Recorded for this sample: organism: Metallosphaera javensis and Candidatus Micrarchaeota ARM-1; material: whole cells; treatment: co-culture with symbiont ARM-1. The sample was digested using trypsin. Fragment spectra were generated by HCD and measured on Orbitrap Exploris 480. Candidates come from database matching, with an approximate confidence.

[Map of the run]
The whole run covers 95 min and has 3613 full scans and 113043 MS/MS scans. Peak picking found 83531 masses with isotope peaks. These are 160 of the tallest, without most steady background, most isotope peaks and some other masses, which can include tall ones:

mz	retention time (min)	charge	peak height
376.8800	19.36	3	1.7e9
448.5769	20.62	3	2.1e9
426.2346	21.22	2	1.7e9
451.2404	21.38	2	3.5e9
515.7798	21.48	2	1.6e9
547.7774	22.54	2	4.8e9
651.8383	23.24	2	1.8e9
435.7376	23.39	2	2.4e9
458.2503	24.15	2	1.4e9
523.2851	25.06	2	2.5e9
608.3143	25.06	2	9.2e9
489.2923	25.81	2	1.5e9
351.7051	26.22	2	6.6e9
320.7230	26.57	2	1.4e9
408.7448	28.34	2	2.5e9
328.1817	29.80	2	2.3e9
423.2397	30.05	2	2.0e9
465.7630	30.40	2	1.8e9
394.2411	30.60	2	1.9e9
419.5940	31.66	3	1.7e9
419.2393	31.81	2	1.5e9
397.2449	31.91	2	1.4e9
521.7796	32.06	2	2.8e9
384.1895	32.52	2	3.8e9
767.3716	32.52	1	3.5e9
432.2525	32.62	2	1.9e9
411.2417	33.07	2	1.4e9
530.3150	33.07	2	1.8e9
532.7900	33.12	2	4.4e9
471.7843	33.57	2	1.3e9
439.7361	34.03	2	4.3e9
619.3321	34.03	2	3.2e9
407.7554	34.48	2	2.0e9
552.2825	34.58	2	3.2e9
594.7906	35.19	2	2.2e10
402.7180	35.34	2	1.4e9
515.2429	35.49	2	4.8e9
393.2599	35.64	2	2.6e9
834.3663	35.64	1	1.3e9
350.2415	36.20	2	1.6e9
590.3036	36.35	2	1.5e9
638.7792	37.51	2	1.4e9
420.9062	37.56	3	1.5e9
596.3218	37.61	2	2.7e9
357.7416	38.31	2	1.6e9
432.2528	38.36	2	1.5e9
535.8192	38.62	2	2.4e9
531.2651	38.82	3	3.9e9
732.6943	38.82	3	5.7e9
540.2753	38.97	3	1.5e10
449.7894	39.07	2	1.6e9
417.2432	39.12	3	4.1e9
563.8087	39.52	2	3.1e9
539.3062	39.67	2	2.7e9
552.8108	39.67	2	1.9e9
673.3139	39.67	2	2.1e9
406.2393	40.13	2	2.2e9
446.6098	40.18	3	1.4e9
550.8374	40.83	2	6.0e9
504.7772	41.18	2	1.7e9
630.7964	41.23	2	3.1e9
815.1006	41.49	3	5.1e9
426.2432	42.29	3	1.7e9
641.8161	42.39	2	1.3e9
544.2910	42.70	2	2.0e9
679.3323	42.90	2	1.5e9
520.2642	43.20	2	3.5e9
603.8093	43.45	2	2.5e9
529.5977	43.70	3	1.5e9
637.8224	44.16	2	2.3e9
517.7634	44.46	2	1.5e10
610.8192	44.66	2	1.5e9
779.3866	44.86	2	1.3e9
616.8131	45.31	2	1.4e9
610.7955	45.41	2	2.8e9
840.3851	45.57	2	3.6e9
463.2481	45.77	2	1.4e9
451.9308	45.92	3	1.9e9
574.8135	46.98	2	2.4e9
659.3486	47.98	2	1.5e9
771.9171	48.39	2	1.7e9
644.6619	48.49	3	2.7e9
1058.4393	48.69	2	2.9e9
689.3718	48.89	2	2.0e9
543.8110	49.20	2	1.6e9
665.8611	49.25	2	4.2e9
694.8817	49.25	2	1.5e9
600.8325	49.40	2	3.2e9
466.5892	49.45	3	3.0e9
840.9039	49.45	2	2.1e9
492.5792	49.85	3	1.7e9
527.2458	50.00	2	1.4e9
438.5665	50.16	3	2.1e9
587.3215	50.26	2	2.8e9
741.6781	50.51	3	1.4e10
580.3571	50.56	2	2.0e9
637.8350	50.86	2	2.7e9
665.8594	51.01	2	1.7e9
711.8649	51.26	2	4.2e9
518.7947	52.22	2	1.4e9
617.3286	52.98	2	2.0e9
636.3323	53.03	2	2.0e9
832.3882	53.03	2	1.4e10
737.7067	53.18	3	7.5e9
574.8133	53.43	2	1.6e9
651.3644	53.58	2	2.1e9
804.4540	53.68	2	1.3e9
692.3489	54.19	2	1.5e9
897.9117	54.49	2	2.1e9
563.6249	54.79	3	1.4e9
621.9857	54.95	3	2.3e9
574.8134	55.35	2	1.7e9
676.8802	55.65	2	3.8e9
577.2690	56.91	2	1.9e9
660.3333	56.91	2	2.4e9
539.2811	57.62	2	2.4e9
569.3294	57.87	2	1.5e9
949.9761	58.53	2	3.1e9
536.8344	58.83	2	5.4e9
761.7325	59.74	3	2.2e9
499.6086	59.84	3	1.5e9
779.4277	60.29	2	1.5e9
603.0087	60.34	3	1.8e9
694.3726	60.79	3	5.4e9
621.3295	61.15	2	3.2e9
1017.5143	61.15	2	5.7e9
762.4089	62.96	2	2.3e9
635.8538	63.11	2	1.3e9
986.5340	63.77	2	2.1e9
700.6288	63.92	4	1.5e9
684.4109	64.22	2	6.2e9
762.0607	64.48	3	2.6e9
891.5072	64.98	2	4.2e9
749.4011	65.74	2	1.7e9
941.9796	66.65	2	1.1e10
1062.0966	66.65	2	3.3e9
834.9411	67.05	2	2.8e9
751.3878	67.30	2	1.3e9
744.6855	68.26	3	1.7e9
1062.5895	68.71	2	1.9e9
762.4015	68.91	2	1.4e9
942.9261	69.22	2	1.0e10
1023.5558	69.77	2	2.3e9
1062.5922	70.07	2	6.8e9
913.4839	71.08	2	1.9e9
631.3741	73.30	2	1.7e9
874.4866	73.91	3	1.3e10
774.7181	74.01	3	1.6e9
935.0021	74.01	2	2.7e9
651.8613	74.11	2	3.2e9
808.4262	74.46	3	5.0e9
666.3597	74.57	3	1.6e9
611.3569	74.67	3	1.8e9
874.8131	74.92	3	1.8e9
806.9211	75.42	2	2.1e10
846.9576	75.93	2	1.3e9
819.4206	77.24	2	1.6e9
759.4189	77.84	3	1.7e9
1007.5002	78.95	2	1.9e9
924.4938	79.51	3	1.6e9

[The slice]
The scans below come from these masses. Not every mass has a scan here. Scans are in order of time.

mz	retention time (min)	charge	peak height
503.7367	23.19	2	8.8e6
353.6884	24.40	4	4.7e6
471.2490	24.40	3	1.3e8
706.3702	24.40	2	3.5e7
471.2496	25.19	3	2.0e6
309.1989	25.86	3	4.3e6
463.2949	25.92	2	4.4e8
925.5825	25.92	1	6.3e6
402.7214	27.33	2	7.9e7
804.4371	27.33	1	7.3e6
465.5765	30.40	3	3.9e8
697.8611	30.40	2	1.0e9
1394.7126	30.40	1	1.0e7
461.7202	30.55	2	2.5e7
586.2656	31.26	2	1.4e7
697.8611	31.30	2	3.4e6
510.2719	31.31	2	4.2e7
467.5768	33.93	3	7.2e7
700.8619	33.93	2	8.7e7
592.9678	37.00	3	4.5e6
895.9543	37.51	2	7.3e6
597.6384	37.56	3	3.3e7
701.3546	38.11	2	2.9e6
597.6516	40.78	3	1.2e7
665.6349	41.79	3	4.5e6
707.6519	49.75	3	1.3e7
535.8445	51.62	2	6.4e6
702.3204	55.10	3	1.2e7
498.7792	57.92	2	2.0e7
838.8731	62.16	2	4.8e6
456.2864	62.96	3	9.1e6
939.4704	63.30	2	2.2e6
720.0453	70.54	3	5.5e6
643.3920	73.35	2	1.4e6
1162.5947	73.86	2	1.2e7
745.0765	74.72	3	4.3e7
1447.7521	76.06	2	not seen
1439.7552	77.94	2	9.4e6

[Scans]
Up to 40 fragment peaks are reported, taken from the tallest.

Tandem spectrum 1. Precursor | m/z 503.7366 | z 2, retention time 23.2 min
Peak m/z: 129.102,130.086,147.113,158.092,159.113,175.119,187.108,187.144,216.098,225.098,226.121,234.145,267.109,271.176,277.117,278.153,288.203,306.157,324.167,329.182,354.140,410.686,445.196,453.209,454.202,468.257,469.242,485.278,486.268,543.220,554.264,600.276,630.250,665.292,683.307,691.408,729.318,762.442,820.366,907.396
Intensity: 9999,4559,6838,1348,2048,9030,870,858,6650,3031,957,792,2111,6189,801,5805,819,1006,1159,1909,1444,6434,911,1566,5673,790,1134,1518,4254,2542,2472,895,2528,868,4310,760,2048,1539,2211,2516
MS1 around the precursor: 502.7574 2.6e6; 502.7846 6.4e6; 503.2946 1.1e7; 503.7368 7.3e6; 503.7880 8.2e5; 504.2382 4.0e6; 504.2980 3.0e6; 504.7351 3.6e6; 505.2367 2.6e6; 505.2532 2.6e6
Peptide call: VSHEFEMK, probability 0.99
Peak assignments: y(1)-H2O 129.102, y(1)-NH3 130.086, y(1) 147.113, a(2) 159.113, b(2) 187.108, SH internal 225.098, HE internal 267.109, EF internal 277.117, y(2) 278.153, b(3)-H2O 306.157, b(3) 324.167, SHE internal 354.140, y(6)++ 410.686, y(7)-H2O++ 445.196, b(4) 453.209, y(7)++ 454.202, HEFE internal 543.220, y(4) 554.264, b(5) 600.276, y(5)-H2O 665.292, y(5) 683.307, b(6) 729.318, y(6) 820.366, y(7) 907.396

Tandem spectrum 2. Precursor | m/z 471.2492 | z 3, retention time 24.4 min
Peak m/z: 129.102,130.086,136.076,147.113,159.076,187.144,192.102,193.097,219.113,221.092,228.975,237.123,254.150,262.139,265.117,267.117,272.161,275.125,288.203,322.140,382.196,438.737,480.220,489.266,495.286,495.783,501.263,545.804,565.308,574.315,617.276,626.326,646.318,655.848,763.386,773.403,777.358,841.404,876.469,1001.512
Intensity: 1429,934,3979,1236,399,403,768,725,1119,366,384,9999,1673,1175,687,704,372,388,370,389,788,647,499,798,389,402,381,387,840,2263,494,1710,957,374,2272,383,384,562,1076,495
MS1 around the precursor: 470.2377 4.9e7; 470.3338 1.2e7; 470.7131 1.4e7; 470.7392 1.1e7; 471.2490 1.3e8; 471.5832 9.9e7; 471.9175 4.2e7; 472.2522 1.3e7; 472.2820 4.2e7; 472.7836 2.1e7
Peptide call: TYGTILHHNLDK, probability 0.99
Peak assignments: y(1)-H2O 129.102, y(1)-NH3 130.086, immonium Y 136.076, y(1) 147.113, GT internal 159.076, YG-CO internal 193.097, YG internal 221.092, a(2) 237.123, GTI-H2O internal 254.150, y(2) 262.139, b(2) 265.117, GTI internal 272.161, HH internal 275.125, b(3) 322.140, y(6)++ 382.196, y(7)++ 438.737, HNLD internal 480.220, y(4) 489.266, y(9)++ 545.804, y(10)-H2O++ 565.308, y(10)++ 574.315, y(5) 626.326, y(11)++ 655.848, y(6) 763.386, y(7) 876.469

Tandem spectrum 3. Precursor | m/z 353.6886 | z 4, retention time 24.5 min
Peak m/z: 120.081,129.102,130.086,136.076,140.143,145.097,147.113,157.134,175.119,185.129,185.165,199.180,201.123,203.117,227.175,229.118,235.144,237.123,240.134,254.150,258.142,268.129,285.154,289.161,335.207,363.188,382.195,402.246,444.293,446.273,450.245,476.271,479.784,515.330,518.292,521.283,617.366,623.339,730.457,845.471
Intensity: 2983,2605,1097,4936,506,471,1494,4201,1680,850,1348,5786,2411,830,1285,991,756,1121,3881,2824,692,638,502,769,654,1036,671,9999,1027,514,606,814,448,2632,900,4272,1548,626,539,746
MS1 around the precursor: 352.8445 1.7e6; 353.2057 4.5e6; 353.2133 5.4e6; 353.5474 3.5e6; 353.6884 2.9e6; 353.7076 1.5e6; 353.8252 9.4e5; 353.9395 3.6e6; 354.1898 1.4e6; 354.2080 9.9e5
Peptide call: TYGTILHHNLDK, probability 0.60
Peak assignments: y(1)-H2O 129.102, y(1)-NH3 130.086, immonium Y 136.076, y(1) 147.113, a(2) 237.123, y(6)++ 382.195

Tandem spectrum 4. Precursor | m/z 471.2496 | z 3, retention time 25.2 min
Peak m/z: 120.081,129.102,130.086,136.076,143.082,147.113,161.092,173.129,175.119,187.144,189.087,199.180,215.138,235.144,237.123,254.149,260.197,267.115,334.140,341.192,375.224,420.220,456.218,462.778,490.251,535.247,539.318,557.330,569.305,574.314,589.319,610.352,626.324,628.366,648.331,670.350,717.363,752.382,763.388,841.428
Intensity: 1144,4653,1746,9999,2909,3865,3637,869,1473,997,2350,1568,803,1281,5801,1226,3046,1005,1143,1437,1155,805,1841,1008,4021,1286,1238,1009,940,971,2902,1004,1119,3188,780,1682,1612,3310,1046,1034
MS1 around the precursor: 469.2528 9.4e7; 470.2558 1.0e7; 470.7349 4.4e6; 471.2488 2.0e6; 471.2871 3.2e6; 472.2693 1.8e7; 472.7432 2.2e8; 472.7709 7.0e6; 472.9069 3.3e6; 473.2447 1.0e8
Same precursor as scan 2. Shared peaks include that scan's y(1), y(5), y(6) and y(10)++.
Peptide call: TYGTILHHNLDK, probability 0.90
Peak assignments: y(1)-H2O 129.102, y(1)-NH3 130.086, immonium Y 136.076, y(1) 147.113, a(2) 237.123, y(3) 375.224, y(10)++ 574.314, y(5) 626.324, y(6) 763.388

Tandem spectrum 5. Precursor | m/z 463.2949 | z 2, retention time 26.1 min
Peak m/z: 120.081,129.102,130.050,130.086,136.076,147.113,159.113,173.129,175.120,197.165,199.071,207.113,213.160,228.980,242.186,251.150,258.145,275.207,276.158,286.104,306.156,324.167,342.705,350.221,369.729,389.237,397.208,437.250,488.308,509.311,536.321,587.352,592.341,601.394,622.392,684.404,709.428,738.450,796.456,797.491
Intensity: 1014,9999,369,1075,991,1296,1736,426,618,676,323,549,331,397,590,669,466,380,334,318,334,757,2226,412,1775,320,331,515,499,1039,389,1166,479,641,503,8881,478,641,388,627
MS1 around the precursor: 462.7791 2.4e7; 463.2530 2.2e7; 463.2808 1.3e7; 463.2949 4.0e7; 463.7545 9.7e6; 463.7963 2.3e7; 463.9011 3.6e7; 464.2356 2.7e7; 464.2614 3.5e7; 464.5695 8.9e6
Peptide call: KIPGEIIR, probability 0.98
Peak assignments: y(1) 175.120, b(2) 242.186, y(6)++ 342.705, IPGE internal 397.208, y(5) 587.352, y(6) 684.404, y(7) 797.491

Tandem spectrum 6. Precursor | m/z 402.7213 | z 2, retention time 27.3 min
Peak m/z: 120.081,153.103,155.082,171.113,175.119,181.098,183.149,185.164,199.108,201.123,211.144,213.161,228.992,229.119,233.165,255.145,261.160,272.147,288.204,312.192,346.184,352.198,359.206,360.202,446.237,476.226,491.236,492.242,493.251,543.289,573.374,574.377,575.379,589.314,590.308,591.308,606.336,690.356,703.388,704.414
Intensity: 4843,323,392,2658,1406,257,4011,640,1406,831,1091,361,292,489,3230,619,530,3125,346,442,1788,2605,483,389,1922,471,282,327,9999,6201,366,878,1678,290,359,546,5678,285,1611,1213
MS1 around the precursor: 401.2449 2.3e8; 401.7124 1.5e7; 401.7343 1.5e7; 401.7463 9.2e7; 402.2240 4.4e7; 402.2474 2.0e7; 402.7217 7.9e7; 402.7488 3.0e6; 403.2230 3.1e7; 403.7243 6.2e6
Peptide call: TPIFGNR, probability 0.98
Peak assignments: immonium F 120.081, a(2) 171.113, y(1) 175.119, b(2)-H2O 181.098, PI-CO internal 183.149, b(2) 199.108, PI internal 211.144, IF-CO internal 233.165, IF internal 261.160, b(3) 312.192, y(3) 346.184, y(6)++ 352.198, y(4)-NH3 476.226, y(4) 493.251, y(5)-NH3 589.314, y(5) 606.336, y(6) 703.388

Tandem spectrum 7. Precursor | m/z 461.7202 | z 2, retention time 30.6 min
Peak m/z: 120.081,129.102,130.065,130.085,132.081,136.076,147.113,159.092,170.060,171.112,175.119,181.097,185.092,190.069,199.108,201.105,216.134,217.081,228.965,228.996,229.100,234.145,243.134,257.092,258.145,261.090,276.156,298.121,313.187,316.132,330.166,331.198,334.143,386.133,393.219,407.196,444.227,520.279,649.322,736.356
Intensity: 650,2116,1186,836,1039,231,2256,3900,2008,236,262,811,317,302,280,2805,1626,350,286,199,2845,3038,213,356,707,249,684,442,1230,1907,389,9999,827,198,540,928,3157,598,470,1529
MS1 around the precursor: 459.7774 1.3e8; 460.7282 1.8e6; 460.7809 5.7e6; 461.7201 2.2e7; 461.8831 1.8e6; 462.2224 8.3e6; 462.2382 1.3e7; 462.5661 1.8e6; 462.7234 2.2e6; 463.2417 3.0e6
Peptide call: WSEIMEK, probability 0.99
Peak assignments: y(1)-H2O 129.102, y(1)-NH3 130.085, y(1) 147.113, immonium W 159.092, y(2)-H2O 258.145, y(2) 276.156, SEI internal 330.166, y(3) 407.196, y(4) 520.279, y(5) 649.322, y(6) 736.356

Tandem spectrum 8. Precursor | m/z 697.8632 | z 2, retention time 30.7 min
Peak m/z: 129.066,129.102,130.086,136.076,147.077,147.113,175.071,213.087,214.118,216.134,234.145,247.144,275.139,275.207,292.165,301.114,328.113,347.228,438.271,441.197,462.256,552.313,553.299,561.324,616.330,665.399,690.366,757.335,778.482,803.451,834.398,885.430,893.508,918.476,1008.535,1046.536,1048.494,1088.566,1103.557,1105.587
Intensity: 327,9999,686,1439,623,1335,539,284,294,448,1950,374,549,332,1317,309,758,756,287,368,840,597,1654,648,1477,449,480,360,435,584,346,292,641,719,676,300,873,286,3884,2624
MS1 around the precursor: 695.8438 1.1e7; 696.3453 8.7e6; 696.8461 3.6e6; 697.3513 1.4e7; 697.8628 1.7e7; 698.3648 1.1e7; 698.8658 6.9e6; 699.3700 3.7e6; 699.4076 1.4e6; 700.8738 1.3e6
Peptide call: YKGQDLEVDISK, probability 0.99
Peak assignments: y(1)-H2O 129.102, y(1)-NH3 130.086, immonium Y 136.076, y(1) 147.113, y(2)-H2O 216.134, y(2) 234.145, b(2)-NH3 275.139, b(2) 292.165, GQD internal 301.114, y(3) 347.228, y(4) 462.256, y(5) 561.324, y(11)++ 616.330, y(6) 690.366, y(7) 803.451, b(7) 834.398, y(8) 918.476, y(9) 1046.536, b(9) 1048.494, y(10) 1103.557

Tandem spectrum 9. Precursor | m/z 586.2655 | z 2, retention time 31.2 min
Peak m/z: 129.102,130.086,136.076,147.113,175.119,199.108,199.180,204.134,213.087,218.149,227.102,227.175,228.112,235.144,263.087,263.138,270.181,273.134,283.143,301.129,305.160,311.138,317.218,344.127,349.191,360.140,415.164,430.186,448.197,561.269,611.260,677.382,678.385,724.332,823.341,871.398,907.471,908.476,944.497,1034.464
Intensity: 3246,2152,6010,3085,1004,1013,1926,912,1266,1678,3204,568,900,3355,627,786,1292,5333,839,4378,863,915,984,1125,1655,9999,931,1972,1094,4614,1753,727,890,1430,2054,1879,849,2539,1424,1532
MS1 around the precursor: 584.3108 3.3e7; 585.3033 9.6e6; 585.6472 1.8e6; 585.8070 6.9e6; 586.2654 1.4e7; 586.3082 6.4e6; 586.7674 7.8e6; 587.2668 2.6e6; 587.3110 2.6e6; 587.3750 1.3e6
Peptide call: HYFYPDMAK, probability 0.99
Peak assignments: y(1)-H2O 129.102, y(1)-NH3 130.086, immonium Y 136.076, y(1) 147.113, PD internal 213.087, y(2) 218.149, a(2) 273.134, YF-CO internal 283.143, b(2) 301.129, YF internal 311.138, PDM internal 344.127, y(3) 349.191, PDMA internal 415.164, b(3)-H2O 430.186, b(3) 448.197, y(5) 561.269, b(4) 611.260, y(6) 724.332, b(6) 823.341, y(7) 871.398, y(8) 1034.464

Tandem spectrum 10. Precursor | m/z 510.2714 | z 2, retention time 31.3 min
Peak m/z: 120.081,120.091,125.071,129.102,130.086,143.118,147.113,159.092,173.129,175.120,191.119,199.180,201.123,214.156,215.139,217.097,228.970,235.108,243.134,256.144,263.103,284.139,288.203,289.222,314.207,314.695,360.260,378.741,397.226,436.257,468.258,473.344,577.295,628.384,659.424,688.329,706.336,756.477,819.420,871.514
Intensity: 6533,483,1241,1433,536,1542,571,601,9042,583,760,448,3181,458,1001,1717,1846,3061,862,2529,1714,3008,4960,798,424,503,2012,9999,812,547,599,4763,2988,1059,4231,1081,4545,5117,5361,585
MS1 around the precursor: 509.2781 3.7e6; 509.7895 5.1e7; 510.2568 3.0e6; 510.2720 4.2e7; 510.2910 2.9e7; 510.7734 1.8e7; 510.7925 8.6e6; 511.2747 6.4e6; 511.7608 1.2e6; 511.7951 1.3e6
Peptide call: no reliable match

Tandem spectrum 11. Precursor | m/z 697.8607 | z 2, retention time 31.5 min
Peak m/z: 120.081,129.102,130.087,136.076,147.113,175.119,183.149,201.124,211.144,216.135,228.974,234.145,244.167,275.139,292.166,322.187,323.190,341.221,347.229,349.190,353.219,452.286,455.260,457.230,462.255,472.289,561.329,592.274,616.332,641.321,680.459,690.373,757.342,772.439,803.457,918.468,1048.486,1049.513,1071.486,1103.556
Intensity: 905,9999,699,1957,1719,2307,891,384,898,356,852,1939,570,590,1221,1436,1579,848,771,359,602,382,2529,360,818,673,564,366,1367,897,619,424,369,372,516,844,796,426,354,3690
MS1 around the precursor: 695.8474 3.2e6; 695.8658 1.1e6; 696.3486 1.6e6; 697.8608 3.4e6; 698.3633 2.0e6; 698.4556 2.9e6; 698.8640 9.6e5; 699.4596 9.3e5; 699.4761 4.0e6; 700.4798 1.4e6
The same precursor as scan 8. Shared peaks include that scan's y(3), y(4), y(5), y(6), y(7), y(8), y(10) and y(11)++.
Peptide call: YKGQDLEVDISK, probability 0.99
Peak assignments: y(1)-H2O 129.102, y(1)-NH3 130.087, immonium Y 136.076, y(1) 147.113, IS internal 201.124, y(2)-H2O 216.135, y(2) 234.145, b(2)-NH3 275.139, b(2) 292.166, y(3) 347.229, b(3) 349.190, DLEV internal 457.230, y(4) 462.255, y(5) 561.329, b(5) 592.274, y(11)++ 616.332, y(6) 690.373, y(7) 803.457, y(8) 918.468, b(9) 1048.486, y(10) 1103.556

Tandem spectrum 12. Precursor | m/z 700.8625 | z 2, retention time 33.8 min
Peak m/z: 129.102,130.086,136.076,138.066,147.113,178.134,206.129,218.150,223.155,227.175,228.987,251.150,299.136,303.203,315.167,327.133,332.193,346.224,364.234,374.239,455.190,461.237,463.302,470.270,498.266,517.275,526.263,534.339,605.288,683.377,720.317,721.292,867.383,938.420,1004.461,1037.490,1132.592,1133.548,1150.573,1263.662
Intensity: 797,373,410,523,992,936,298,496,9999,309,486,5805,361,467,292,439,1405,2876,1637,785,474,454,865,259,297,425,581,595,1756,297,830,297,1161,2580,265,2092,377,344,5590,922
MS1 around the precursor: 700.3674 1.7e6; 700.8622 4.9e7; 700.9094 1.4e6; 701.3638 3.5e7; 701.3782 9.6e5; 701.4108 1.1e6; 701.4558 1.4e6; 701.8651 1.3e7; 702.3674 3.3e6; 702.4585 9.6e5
Peptide call: HILVAFDGSENAK, probability 0.99
Peak assignments: y(1)-H2O 129.102, y(1)-NH3 130.086, y(1) 147.113, y(2) 218.150, a(2) 223.155, IL internal 227.175, b(2) 251.150, y(3)-NH3 315.167, y(3) 332.193, b(3)-H2O 346.224, b(3) 364.234, y(4) 461.237, b(4) 463.302, b(10)-H2O++ 526.263, b(5) 534.339, y(6) 605.288, y(7) 720.317, y(8) 867.383, y(9) 938.420, y(10) 1037.490, y(11)-NH3 1133.548, y(11) 1150.573, y(12) 1263.662

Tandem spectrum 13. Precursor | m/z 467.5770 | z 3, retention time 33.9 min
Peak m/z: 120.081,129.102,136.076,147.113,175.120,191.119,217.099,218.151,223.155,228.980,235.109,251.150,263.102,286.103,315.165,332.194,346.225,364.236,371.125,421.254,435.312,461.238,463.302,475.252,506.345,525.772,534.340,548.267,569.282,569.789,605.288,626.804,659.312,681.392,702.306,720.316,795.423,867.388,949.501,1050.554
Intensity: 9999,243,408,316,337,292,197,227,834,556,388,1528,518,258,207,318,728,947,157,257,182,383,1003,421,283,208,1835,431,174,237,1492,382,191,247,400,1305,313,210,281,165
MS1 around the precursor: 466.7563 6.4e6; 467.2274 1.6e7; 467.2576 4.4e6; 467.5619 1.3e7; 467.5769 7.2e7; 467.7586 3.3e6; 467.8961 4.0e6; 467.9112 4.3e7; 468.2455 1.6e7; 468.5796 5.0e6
The same neutral mass as scan 12, in a different charge state and at about the same time. The peaks in common include scan 12's b(5), y(1), y(2), y(3), y(4), y(6), y(7) and y(8).
Peptide call: HILVAFDGSENAK, probability 0.99
Peak assignments: immonium F 120.081, y(1)-H2O 129.102, y(1) 147.113, y(2) 218.151, a(2) 223.155, FD-CO internal 235.109, b(2) 251.150, FD internal 263.102, y(3)-NH3 315.165, y(3) 332.194, b(3)-H2O 346.225, b(3) 364.236, y(4) 461.238, b(4) 463.302, a(5) 506.345, b(5) 534.340, y(5) 548.267, y(6) 605.288, y(7)-H2O 702.306, y(7) 720.316, y(8) 867.388

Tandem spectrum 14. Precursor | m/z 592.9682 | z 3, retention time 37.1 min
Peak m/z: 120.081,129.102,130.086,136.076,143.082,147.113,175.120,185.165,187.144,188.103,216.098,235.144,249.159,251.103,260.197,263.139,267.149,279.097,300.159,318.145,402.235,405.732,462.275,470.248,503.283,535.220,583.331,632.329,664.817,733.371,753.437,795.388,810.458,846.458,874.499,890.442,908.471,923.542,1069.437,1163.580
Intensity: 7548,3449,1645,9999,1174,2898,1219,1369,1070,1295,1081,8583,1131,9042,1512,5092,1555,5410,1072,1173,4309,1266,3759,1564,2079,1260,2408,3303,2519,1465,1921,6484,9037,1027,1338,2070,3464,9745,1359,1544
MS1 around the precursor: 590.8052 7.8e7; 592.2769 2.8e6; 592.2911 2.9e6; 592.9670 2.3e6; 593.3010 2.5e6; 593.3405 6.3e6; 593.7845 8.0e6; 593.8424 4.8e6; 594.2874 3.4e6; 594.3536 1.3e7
Peptide call: NTGELVDTTIEEEAKK, probability 0.90
Peak assignments: y(1)-H2O 129.102, y(1)-NH3 130.086, y(1) 147.113, a(2) 188.103, b(2) 216.098, y(6) 733.371, y(7) 846.458, y(10) 1163.580
Looks chimeric with: YVIGGILSHAR [z=2] - y(1) 175.120, b(2) 263.139, y(4) 470.248, y(5) 583.331, y(7) 753.437, y(8) 810.458, y(9) 923.542

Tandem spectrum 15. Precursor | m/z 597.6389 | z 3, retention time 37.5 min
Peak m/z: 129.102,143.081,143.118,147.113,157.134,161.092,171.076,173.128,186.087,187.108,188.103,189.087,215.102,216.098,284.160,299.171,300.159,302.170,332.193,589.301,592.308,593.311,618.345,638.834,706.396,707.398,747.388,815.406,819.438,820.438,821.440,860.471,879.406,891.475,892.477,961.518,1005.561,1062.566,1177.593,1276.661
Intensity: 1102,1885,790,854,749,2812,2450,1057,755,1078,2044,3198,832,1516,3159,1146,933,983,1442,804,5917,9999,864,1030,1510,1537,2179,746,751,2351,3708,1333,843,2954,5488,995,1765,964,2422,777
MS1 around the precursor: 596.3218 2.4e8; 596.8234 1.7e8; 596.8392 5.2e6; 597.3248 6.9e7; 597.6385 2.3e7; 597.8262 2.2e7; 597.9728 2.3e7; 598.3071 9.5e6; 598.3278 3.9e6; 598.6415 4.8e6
Compared with scan 14, the neutral mass is about 14.01 Da heavier. Shared peaks include scan 14's b(2) and y(1). Moved by the same mass: that scan's y(6) to 747.388, y(7) to 860.471, y(10) to 1177.593.
Peptide call: NTGELVDTTIEEEAK[+14.0157]K, probability 0.50; else NTGELVDTTIEEE[+14.0157]AKK, probability 0.15; else NTGELVDTTIEE[+14.0157]EAKK, probability 0.15
The fragments leave the site open.
Peak assignments under the best match: y(1)-H2O 129.102, y(1) 147.113, a(2) 188.103, b(2) 216.098, y(10)++ 589.301, y(5) 618.345, y(11)++ 638.834, y(6) 747.388, y(7) 860.471, y(8) 961.518, y(9) 1062.566, y(10) 1177.593, y(11) 1276.661

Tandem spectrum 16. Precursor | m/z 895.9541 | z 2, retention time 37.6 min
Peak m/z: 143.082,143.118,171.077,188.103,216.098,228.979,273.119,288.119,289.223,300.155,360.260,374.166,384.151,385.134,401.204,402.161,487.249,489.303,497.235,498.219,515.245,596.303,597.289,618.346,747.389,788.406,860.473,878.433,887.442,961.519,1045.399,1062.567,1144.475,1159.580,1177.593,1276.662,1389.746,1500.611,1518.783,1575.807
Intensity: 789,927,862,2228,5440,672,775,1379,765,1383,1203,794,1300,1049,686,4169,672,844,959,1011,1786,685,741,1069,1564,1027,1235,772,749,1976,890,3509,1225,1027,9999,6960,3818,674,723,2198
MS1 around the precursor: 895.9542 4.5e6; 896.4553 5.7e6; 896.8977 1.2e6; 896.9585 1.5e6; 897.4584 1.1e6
Peptide call: NTGELVDTTIEEEAK[+14.0157]K, probability 0.45; else NTGELVDTTIEEEAKK[+14.0157], probability 0.45
The fragments leave the site open.
Peak assignments under the best match: a(2) 188.103, b(2) 216.098, b(3) 273.119, TGE internal 288.119, y(2) 289.223, GEL internal 300.155, y(3) 360.260, a(4) 374.166, b(4)-H2O 384.151, b(4)-NH3 385.134, TGEL internal 401.204, b(4) 402.161, a(5) 487.249, y(4) 489.303, b(5)-H2O 497.235, b(5)-NH3 498.219, b(5) 515.245, b(6)-H2O 596.303, b(6)-NH3 597.289, y(5) 618.346, y(6) 747.389, y(14)++ 788.406, y(7) 860.473, prec-NH3++ 887.442, y(8) 961.519, y(9) 1062.567, y(10)-H2O 1159.580, y(10) 1177.593, y(11) 1276.662, y(12) 1389.746, y(13) 1518.783, y(14) 1575.807

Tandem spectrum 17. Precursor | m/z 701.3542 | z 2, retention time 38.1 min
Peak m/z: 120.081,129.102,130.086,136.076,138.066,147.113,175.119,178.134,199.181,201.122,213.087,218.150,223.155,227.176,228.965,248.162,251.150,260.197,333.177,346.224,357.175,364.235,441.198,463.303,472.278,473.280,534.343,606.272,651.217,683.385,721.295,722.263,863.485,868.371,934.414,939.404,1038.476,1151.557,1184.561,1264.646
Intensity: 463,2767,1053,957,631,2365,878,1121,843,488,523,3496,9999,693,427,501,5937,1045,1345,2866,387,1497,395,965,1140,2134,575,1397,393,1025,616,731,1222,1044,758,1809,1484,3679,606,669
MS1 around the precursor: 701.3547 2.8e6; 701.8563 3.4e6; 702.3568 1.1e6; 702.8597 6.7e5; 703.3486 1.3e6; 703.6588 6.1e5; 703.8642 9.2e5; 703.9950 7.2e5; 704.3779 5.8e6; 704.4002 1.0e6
Compared with scan 12, the neutral mass is about 0.98 Da heavier. Recurring here: scan 12's b(2), b(3), b(4), b(5), y(1) and y(2). Shifted by that mass: that scan's y(3) to 333.177, y(6) to 606.272, y(7) to 721.295, y(8) to 868.371, y(9) to 939.404.
Peptide call: HILVAFDGSEN[+0.9840]AK, probability 0.99
Peak assignments: immonium F 120.081, y(1)-H2O 129.102, y(1)-NH3 130.086, y(1) 147.113, IL-CO internal 199.181, y(2)-NH3 201.122, y(2) 218.150, a(2) 223.155, IL internal 227.176, b(2) 251.150, y(3) 333.177, b(3)-H2O 346.224, b(3) 364.235, b(4) 463.303, b(5) 534.343, y(6) 606.272, y(7) 721.295, y(8) 868.371, y(9) 939.404, y(10) 1038.476, y(11) 1151.557, b(11) 1184.561, y(12) 1264.646

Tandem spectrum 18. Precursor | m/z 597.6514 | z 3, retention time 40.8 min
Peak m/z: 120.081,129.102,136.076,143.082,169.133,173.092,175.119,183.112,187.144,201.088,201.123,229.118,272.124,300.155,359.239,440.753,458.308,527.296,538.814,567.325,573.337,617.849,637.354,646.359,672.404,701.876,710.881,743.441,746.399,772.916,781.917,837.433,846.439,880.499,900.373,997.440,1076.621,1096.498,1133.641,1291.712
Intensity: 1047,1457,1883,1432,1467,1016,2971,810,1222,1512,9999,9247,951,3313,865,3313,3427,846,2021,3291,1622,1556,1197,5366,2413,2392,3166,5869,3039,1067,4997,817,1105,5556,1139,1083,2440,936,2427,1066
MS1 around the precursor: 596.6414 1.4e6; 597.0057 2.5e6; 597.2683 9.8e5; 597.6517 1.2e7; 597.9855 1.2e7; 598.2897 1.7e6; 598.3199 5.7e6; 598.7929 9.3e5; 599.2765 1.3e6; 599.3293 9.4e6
Peptide call: VEAAEGTGPVHAVDVALR, probability 0.99
Peak assignments: AA internal 143.082, EA-CO internal 173.092, y(1) 175.119, EA internal 201.088, a(2) 201.123, b(2) 229.118, EAA internal 272.124, b(3) 300.155, y(3) 359.239, y(8)++ 440.753, y(4) 458.308, y(10)++ 538.814, y(11)++ 567.325, y(5) 573.337, y(12)++ 617.849, y(13)-H2O++ 637.354, y(13)++ 646.359, y(6) 672.404, y(14)-H2O++ 701.876, y(14)++ 710.881, y(7) 743.441, y(15)++ 746.399, y(16)-H2O++ 772.916, y(16)++ 781.917, y(17)-H2O++ 837.433, y(17)++ 846.439, y(8) 880.499, y(10) 1076.621, y(11) 1133.641, y(13) 1291.712

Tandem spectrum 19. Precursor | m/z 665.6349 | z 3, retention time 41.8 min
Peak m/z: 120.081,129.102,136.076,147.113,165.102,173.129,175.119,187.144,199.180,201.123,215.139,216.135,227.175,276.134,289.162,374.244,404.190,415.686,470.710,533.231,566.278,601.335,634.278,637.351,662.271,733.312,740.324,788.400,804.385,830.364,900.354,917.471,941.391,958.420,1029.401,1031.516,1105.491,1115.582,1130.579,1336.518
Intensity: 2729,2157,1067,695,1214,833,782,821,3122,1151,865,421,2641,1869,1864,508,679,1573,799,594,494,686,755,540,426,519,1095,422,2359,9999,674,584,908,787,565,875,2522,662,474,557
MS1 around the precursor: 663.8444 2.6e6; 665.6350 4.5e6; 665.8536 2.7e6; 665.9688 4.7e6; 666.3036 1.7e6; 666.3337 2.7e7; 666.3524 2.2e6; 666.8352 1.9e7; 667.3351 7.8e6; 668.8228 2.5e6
Peptide call: ITITVMGSYEC[+57.0215]PNC[+57.0215]GHR, probability 0.90
Peak assignments: immonium Y 136.076, y(1) 175.119, a(2) 187.144, b(2) 215.139, y(6) 740.324, y(7) 900.354, y(16)++ 941.391, y(8) 1029.401, y(11) 1336.518
Looks chimeric with: LIFQPAEEDGGR [z=2] - b(2) 227.175, y(3) 289.162, b(3) 374.244, y(4) 404.190, y(5) 533.231, y(6) 662.271, y(7) 733.312, y(8) 830.364, y(9) 958.420, y(10) 1105.491

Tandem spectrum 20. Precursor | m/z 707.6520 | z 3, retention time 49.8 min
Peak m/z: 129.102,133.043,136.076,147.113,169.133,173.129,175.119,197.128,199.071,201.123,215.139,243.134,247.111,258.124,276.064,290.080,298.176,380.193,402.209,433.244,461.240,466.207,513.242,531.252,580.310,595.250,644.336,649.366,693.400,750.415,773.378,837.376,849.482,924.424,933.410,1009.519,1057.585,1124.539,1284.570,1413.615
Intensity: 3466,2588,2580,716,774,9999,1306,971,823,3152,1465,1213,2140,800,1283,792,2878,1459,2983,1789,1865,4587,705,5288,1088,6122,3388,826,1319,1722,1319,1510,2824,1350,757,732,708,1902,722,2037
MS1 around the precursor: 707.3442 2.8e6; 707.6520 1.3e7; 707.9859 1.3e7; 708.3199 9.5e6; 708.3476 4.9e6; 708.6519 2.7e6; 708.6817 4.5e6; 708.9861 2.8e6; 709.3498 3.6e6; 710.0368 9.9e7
Peptide call: SILEHLGVC[+57.0215]DC[+57.0215]EIEGSM[+15.9949]R, probability 0.99
Peak assignments: immonium C(cam) 133.043, a(2) 173.129, y(1) 175.119, b(2) 201.123, LE-CO internal 215.139, LE internal 243.134, C[+57.0215]D internal 276.064, C[+57.0215]E internal 290.080, LEH internal 380.193, y(4)-CH4SO 402.209, y(4) 466.207, y(5)-CH4SO 531.252, b(5) 580.310, y(5) 595.250, y(6)-CH4SO 644.336, b(7) 750.415, y(7)-CH4SO 773.378, y(7) 837.376, b(8) 849.482, y(8)-CH4SO 933.410, b(9) 1009.519, b(10) 1124.539, b(11) 1284.570, b(12) 1413.615

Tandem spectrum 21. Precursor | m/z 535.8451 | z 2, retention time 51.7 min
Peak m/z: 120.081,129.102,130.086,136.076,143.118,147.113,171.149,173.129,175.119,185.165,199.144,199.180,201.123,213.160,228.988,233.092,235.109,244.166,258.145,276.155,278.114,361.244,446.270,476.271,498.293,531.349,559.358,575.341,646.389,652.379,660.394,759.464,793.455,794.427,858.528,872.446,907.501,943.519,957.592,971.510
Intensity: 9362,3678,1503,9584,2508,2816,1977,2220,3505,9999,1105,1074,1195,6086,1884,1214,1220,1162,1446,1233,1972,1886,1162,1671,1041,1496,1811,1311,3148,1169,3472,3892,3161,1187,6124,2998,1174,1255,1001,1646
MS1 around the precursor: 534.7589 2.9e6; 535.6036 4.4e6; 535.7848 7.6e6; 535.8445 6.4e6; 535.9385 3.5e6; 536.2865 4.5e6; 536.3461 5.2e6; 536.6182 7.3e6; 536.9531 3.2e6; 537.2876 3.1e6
Peptide call: IVVVEGILTK, probability 0.99
Peak assignments: y(1)-H2O 129.102, y(1)-NH3 130.086, y(1) 147.113, a(2) 185.165, b(2) 213.160, y(3) 361.244, y(5) 531.349, y(6) 660.394, y(7) 759.464, y(8) 858.528, y(9) 957.592

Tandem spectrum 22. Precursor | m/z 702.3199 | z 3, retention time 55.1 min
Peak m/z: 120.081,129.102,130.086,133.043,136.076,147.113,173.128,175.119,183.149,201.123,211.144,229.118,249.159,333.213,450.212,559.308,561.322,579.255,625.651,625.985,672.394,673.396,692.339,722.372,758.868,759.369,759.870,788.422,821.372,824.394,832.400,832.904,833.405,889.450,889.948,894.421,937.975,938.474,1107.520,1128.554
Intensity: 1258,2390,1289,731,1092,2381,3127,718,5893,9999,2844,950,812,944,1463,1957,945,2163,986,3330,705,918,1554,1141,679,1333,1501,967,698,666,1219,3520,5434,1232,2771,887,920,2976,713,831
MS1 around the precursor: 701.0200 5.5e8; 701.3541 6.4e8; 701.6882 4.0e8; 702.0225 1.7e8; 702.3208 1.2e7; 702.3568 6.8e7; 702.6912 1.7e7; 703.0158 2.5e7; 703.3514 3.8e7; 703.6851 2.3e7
Compared with scan 20, the neutral mass is about 16.00 Da lighter. Shared peaks include that scan's b(2) and y(1). Moved by the same mass: that scan's y(4) to 450.212, y(5) to 579.255.
Peptide call: SILEHLGVC[+57.0215]DC[+57.0215]EIEGSMR, probability 0.90
Peak assignments: immonium C(cam) 133.043, a(2) 173.128, y(1) 175.119, b(2) 201.123, y(4) 450.212, y(5) 579.255, y(6) 692.339

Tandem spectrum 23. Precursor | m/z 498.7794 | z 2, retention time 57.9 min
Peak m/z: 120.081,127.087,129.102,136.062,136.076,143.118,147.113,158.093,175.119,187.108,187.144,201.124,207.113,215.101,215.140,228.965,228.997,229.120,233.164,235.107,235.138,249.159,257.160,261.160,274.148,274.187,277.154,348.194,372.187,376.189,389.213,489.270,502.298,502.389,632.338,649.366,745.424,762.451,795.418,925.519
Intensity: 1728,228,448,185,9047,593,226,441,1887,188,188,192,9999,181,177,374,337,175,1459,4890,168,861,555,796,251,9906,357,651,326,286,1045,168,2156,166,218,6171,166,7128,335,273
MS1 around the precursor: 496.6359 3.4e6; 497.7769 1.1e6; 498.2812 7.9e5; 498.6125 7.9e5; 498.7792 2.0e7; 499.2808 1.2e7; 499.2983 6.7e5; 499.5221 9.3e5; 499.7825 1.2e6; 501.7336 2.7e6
Peptide call: no confident match

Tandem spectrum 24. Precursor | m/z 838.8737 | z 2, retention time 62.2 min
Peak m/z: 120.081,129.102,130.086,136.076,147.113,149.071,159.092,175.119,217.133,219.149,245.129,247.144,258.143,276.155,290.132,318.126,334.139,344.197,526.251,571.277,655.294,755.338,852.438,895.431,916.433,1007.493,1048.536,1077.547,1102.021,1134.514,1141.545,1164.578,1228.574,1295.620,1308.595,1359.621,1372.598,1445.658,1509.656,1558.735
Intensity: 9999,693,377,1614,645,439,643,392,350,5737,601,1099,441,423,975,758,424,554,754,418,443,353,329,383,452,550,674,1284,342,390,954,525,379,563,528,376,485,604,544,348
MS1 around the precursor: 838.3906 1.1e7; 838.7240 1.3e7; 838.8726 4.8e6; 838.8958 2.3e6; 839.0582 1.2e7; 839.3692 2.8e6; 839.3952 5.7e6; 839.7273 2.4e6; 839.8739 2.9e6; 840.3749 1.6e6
Peptide call: WMMSPQGSGFMYVR, probability 0.90
Peak assignments: immonium F 120.081, immonium Y 136.076, immonium W 159.092, y(1) 175.119, a(2) 290.132, b(2) 318.126, y(10)++ 571.277, y(8) 916.433, y(10) 1141.545, y(11) 1228.574, y(12) 1359.621

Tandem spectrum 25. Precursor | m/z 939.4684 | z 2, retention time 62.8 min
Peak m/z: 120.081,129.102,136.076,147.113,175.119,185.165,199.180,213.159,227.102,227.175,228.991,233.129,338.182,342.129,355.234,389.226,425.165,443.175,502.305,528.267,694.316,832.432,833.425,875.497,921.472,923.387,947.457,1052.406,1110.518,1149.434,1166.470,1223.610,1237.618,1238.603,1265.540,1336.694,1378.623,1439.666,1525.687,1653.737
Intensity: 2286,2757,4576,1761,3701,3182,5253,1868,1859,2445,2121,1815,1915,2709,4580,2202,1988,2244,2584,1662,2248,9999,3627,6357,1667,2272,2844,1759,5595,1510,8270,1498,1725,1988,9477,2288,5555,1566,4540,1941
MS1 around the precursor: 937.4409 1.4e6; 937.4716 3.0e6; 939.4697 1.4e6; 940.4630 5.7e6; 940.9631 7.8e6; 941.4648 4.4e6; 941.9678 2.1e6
Peptide call: LVPEDTIYDPEVFQGR, probability 0.90
Peak assignments: immonium F 120.081, immonium Y 136.076, y(1) 175.119, a(2) 185.165, b(2) 213.159, PED internal 342.129, PEDT internal 443.175, y(7) 832.432, y(8) 947.457, y(9) 1110.518, y(10) 1223.610, y(12) 1439.666
Looks chimeric with: IIQFLVNENDFNEER [z=2] - b(2) 227.175, b(3) 355.234, b(4) 502.305, y(5) 694.316, y(7) 923.387, y(9) 1166.470, y(10) 1265.540, y(11) 1378.623, y(12) 1525.687

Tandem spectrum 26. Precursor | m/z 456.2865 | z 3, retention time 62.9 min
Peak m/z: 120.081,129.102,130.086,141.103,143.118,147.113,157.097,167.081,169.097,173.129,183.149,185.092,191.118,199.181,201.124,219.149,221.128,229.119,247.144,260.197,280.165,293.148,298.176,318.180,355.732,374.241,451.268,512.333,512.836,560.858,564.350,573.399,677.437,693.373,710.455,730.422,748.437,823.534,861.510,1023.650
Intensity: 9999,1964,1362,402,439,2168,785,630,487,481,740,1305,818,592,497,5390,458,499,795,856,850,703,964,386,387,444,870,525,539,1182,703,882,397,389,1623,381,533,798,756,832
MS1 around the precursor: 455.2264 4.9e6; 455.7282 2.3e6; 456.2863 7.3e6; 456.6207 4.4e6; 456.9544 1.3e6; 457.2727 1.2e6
Peptide call: VFPSLIHSLLLK, probability 0.99
Peak assignments: immonium F 120.081, y(1)-H2O 129.102, y(1)-NH3 130.086, y(1) 147.113, PS-CO internal 157.097, PS-H2O internal 167.081, SL-CO internal 173.129, PS internal 185.092, SL internal 201.124, a(2) 219.149, b(2) 247.144, y(2) 260.197, PSL-H2O internal 280.165, PSL internal 298.176, y(6)++ 355.732, y(10)+++ 374.241, SLIH internal 451.268, y(9)++ 512.333, y(9)++ 13C 512.836, y(10)++ 560.858, y(5) 573.399, y(6) 710.455, y(7) 823.534, y(9) 1023.650

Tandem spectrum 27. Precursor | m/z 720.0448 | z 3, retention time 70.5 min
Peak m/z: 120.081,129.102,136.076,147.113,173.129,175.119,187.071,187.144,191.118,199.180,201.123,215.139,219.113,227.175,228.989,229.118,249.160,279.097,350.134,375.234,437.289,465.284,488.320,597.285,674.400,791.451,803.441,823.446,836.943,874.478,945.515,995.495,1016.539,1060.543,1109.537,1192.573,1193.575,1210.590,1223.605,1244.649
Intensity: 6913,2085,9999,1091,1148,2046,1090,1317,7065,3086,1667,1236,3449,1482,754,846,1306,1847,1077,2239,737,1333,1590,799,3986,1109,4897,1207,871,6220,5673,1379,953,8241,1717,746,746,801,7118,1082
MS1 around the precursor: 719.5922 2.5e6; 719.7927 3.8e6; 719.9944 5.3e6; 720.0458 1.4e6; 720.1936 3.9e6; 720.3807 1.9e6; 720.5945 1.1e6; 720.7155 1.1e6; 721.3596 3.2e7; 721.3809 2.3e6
Peptide call: not identified

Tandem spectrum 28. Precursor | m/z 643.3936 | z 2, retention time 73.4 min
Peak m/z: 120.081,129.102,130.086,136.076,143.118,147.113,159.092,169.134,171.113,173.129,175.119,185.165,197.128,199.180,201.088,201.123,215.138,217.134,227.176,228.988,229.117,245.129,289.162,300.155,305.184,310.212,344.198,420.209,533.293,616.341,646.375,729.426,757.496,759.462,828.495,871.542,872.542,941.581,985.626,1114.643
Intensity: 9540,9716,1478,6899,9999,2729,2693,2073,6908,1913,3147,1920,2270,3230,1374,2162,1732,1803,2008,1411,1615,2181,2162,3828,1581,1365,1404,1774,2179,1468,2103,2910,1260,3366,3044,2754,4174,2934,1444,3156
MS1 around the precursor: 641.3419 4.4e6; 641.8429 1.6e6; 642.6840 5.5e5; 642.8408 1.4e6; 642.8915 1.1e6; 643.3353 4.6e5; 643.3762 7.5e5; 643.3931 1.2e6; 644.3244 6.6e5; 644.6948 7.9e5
Peptide call: FPVLVIVLDNR selected as M+1, probability 0.90
Peak assignments: immonium F 120.081, y(1) 175.119, a(2) 217.134, b(2) 245.129, y(2) 289.162, PVL internal 310.212, b(3) 344.198, y(5) 616.341, y(6) 729.426, y(7) 828.495, y(8) 941.581

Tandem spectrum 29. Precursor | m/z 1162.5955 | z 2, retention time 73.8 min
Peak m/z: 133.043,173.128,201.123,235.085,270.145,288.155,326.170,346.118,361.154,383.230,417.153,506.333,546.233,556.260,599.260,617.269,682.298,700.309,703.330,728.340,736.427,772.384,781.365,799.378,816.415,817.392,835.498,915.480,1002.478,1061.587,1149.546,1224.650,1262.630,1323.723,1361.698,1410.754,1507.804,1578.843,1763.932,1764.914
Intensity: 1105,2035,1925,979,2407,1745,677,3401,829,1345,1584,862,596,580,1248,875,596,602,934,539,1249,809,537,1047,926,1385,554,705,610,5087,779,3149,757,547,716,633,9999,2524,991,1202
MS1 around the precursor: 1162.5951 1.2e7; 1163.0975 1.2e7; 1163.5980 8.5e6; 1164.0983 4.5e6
Peptide call: TVSIC[+57.0215]GQAPSVYPEVTEFLVK, probability 0.99
Peak assignments: immonium C(cam) 133.043, a(2) 173.128, b(2) 201.123, b(3)-H2O 270.145, b(3) 288.155, PEV internal 326.170, C[+57.0215]GQ internal 346.118, SIC[+57.0215] internal 361.154, b(4)-H2O 383.230, C[+57.0215]GQA internal 417.153, y(4) 506.333, PEVTE internal 556.260, PEVTEF internal 703.330, b(7)-H2O 728.340, y(6) 736.427, b(8)-H2O 799.378, b(8) 817.392, y(7) 835.498, y(9) 1061.587, y(10) 1224.650, y(11) 1323.723, y(12) 1410.754, y(13) 1507.804, y(14) 1578.843, y(16) 1763.932

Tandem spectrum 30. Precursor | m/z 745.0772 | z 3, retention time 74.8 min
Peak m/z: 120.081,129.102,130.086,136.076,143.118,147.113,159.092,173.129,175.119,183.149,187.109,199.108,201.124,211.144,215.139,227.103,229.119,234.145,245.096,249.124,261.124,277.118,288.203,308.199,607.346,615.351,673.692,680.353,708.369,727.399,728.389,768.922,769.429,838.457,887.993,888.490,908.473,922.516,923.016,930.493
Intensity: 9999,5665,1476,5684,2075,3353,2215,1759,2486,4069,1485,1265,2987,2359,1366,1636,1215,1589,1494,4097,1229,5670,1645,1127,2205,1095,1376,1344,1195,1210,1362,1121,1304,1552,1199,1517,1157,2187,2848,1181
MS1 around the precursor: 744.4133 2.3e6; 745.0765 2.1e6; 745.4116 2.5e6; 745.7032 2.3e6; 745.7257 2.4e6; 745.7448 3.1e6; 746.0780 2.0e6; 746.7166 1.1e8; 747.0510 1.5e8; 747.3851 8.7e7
Peptide call: FELPPLPYK[+14.0157]VDALEPYISK, probability 0.20; else FELPPLPYKVD[+14.0157]ALEPYISK, probability 0.10; else FELPPLPYKVDALE[+14.0157]PYISK, probability 0.05
The fragments leave the site open.
Peak assignments under the best match: immonium F 120.081, y(1)-H2O 129.102, y(1)-NH3 130.086, immonium Y 136.076, y(1) 147.113, IS-CO internal 173.129, LP-CO internal 183.149, EP-CO internal 199.108, IS internal 201.124, LP internal 211.144, EP internal 227.103, y(2) 234.145, a(2) 249.124, PY internal 261.124, b(2) 277.118, LPP internal 308.199, y(5) 607.346, y(16)+++ 615.351, y(13)++ 768.922, y(13)++ 13C 769.429, y(16)++ 922.516, y(16)++ 13C 923.016

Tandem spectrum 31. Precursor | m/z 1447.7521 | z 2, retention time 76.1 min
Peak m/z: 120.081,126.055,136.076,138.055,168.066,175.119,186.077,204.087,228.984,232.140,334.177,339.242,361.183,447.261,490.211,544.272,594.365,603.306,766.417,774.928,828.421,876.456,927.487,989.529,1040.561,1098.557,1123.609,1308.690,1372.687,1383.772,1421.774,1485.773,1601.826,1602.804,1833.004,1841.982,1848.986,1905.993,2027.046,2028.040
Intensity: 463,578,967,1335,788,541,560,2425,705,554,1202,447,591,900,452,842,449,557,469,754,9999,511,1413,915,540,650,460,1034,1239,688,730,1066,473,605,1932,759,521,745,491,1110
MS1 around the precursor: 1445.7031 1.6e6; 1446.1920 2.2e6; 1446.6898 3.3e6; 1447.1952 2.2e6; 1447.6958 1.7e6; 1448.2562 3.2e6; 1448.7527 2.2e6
Peptide call: VAYIVESNLGSYILGQM[+15.9949]IVPQLEEGR, probability 0.99
Peak assignments: immonium Y 136.076, y(1) 175.119, y(2) 232.140, b(3) 334.177, y(3) 361.183, b(4) 447.261, y(5) 603.306, y(7) 828.421, y(8) 927.487, b(9) 989.529, y(10)-CH4SO 1123.609, y(12)-CH4SO 1308.690, y(12) 1372.687, y(13)-CH4SO 1421.774, y(13) 1485.773, y(17)-CH4SO 1841.982

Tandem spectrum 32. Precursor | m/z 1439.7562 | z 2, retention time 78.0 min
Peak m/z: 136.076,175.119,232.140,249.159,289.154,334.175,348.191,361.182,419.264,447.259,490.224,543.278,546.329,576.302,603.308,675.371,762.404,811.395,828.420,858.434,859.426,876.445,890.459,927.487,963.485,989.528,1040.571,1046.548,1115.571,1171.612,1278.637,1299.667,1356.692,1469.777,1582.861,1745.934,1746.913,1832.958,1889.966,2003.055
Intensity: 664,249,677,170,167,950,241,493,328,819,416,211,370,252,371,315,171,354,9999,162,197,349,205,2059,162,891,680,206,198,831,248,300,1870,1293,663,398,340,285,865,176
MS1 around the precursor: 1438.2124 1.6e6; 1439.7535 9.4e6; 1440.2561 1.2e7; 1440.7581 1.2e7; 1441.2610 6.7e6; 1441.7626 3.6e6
Compared with scan 31, this peptide measures about 15.99 Da lighter. The peaks in common include that scan's b(4), b(9), y(1), y(2), y(3), y(5), y(7) and y(8). Moved by the same mass: scan 31's y(12) to 1356.692, y(13) to 1469.777.
Peptide call: VAYIVESNLGSYILGQMIVPQLEEGR, probability 0.99
Peak assignments: immonium Y 136.076, y(1) 175.119, y(2) 232.140, b(3) 334.175, AYI internal 348.191, y(3) 361.182, a(4) 419.264, b(4) 447.259, y(4) 490.224, b(5) 546.329, y(5) 603.308, b(6) 675.371, b(7) 762.404, y(7)-NH3 811.395, y(7) 828.420, b(8)-H2O 858.434, b(8)-NH3 859.426, b(8) 876.445, y(8) 927.487, b(9) 989.528, y(9) 1040.571, b(10) 1046.548, b(11)-H2O 1115.571, y(10) 1171.612, b(12)-H2O 1278.637, y(11) 1299.667, y(12) 1356.692, y(13) 1469.777, y(14) 1582.861, y(15) 1745.934, y(16) 1832.958, y(17) 1889.966, y(18) 2003.055

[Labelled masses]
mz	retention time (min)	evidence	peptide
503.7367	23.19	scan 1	VSHEFEMK
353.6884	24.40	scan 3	TYGTILHHNLDK (uncertain)
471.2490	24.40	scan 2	TYGTILHHNLDK
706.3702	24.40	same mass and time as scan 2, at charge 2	TYGTILHHNLDK
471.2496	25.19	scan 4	TYGTILHHNLDK
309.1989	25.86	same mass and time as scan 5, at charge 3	KIPGEIIR
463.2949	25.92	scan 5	KIPGEIIR
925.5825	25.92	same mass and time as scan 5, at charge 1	KIPGEIIR
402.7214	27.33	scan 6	TPIFGNR
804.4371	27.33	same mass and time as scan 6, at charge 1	TPIFGNR
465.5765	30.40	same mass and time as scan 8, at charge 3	YKGQDLEVDISK
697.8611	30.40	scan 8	YKGQDLEVDISK
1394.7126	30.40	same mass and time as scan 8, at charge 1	YKGQDLEVDISK
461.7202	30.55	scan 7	WSEIMEK
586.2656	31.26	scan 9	HYFYPDMAK
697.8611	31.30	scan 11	YKGQDLEVDISK
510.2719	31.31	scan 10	not assigned
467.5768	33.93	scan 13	HILVAFDGSENAK
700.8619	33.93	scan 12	HILVAFDGSENAK
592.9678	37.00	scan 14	NTGELVDTTIEEEAKK
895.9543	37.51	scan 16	NTGELVDTTIEEEAK[+14.0157]K (site uncertain)
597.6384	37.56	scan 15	NTGELVDTTIEEEAK[+14.0157]K (site uncertain)
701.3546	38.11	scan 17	HILVAFDGSEN[+0.9840]AK
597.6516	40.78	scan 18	VEAAEGTGPVHAVDVALR
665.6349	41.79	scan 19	ITITVMGSYEC[+57.0215]PNC[+57.0215]GHR
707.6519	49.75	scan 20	SILEHLGVC[+57.0215]DC[+57.0215]EIEGSM[+15.9949]R
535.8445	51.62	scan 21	IVVVEGILTK
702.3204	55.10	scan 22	SILEHLGVC[+57.0215]DC[+57.0215]EIEGSMR
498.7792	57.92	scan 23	not assigned
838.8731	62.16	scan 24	WMMSPQGSGFMYVR
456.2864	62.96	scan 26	VFPSLIHSLLLK
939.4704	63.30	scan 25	LVPEDTIYDPEVFQGR
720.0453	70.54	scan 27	not assigned
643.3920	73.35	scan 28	FPVLVIVLDNR selected as M+1
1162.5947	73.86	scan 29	TVSIC[+57.0215]GQAPSVYPEVTEFLVK
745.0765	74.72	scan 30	FELPPLPYK[+14.0157]VDALEPYISK (only a guess)
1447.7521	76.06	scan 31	VAYIVESNLGSYILGQM[+15.9949]IVPQLEEGR
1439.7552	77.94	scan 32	VAYIVESNLGSYILGQMIVPQLEEGR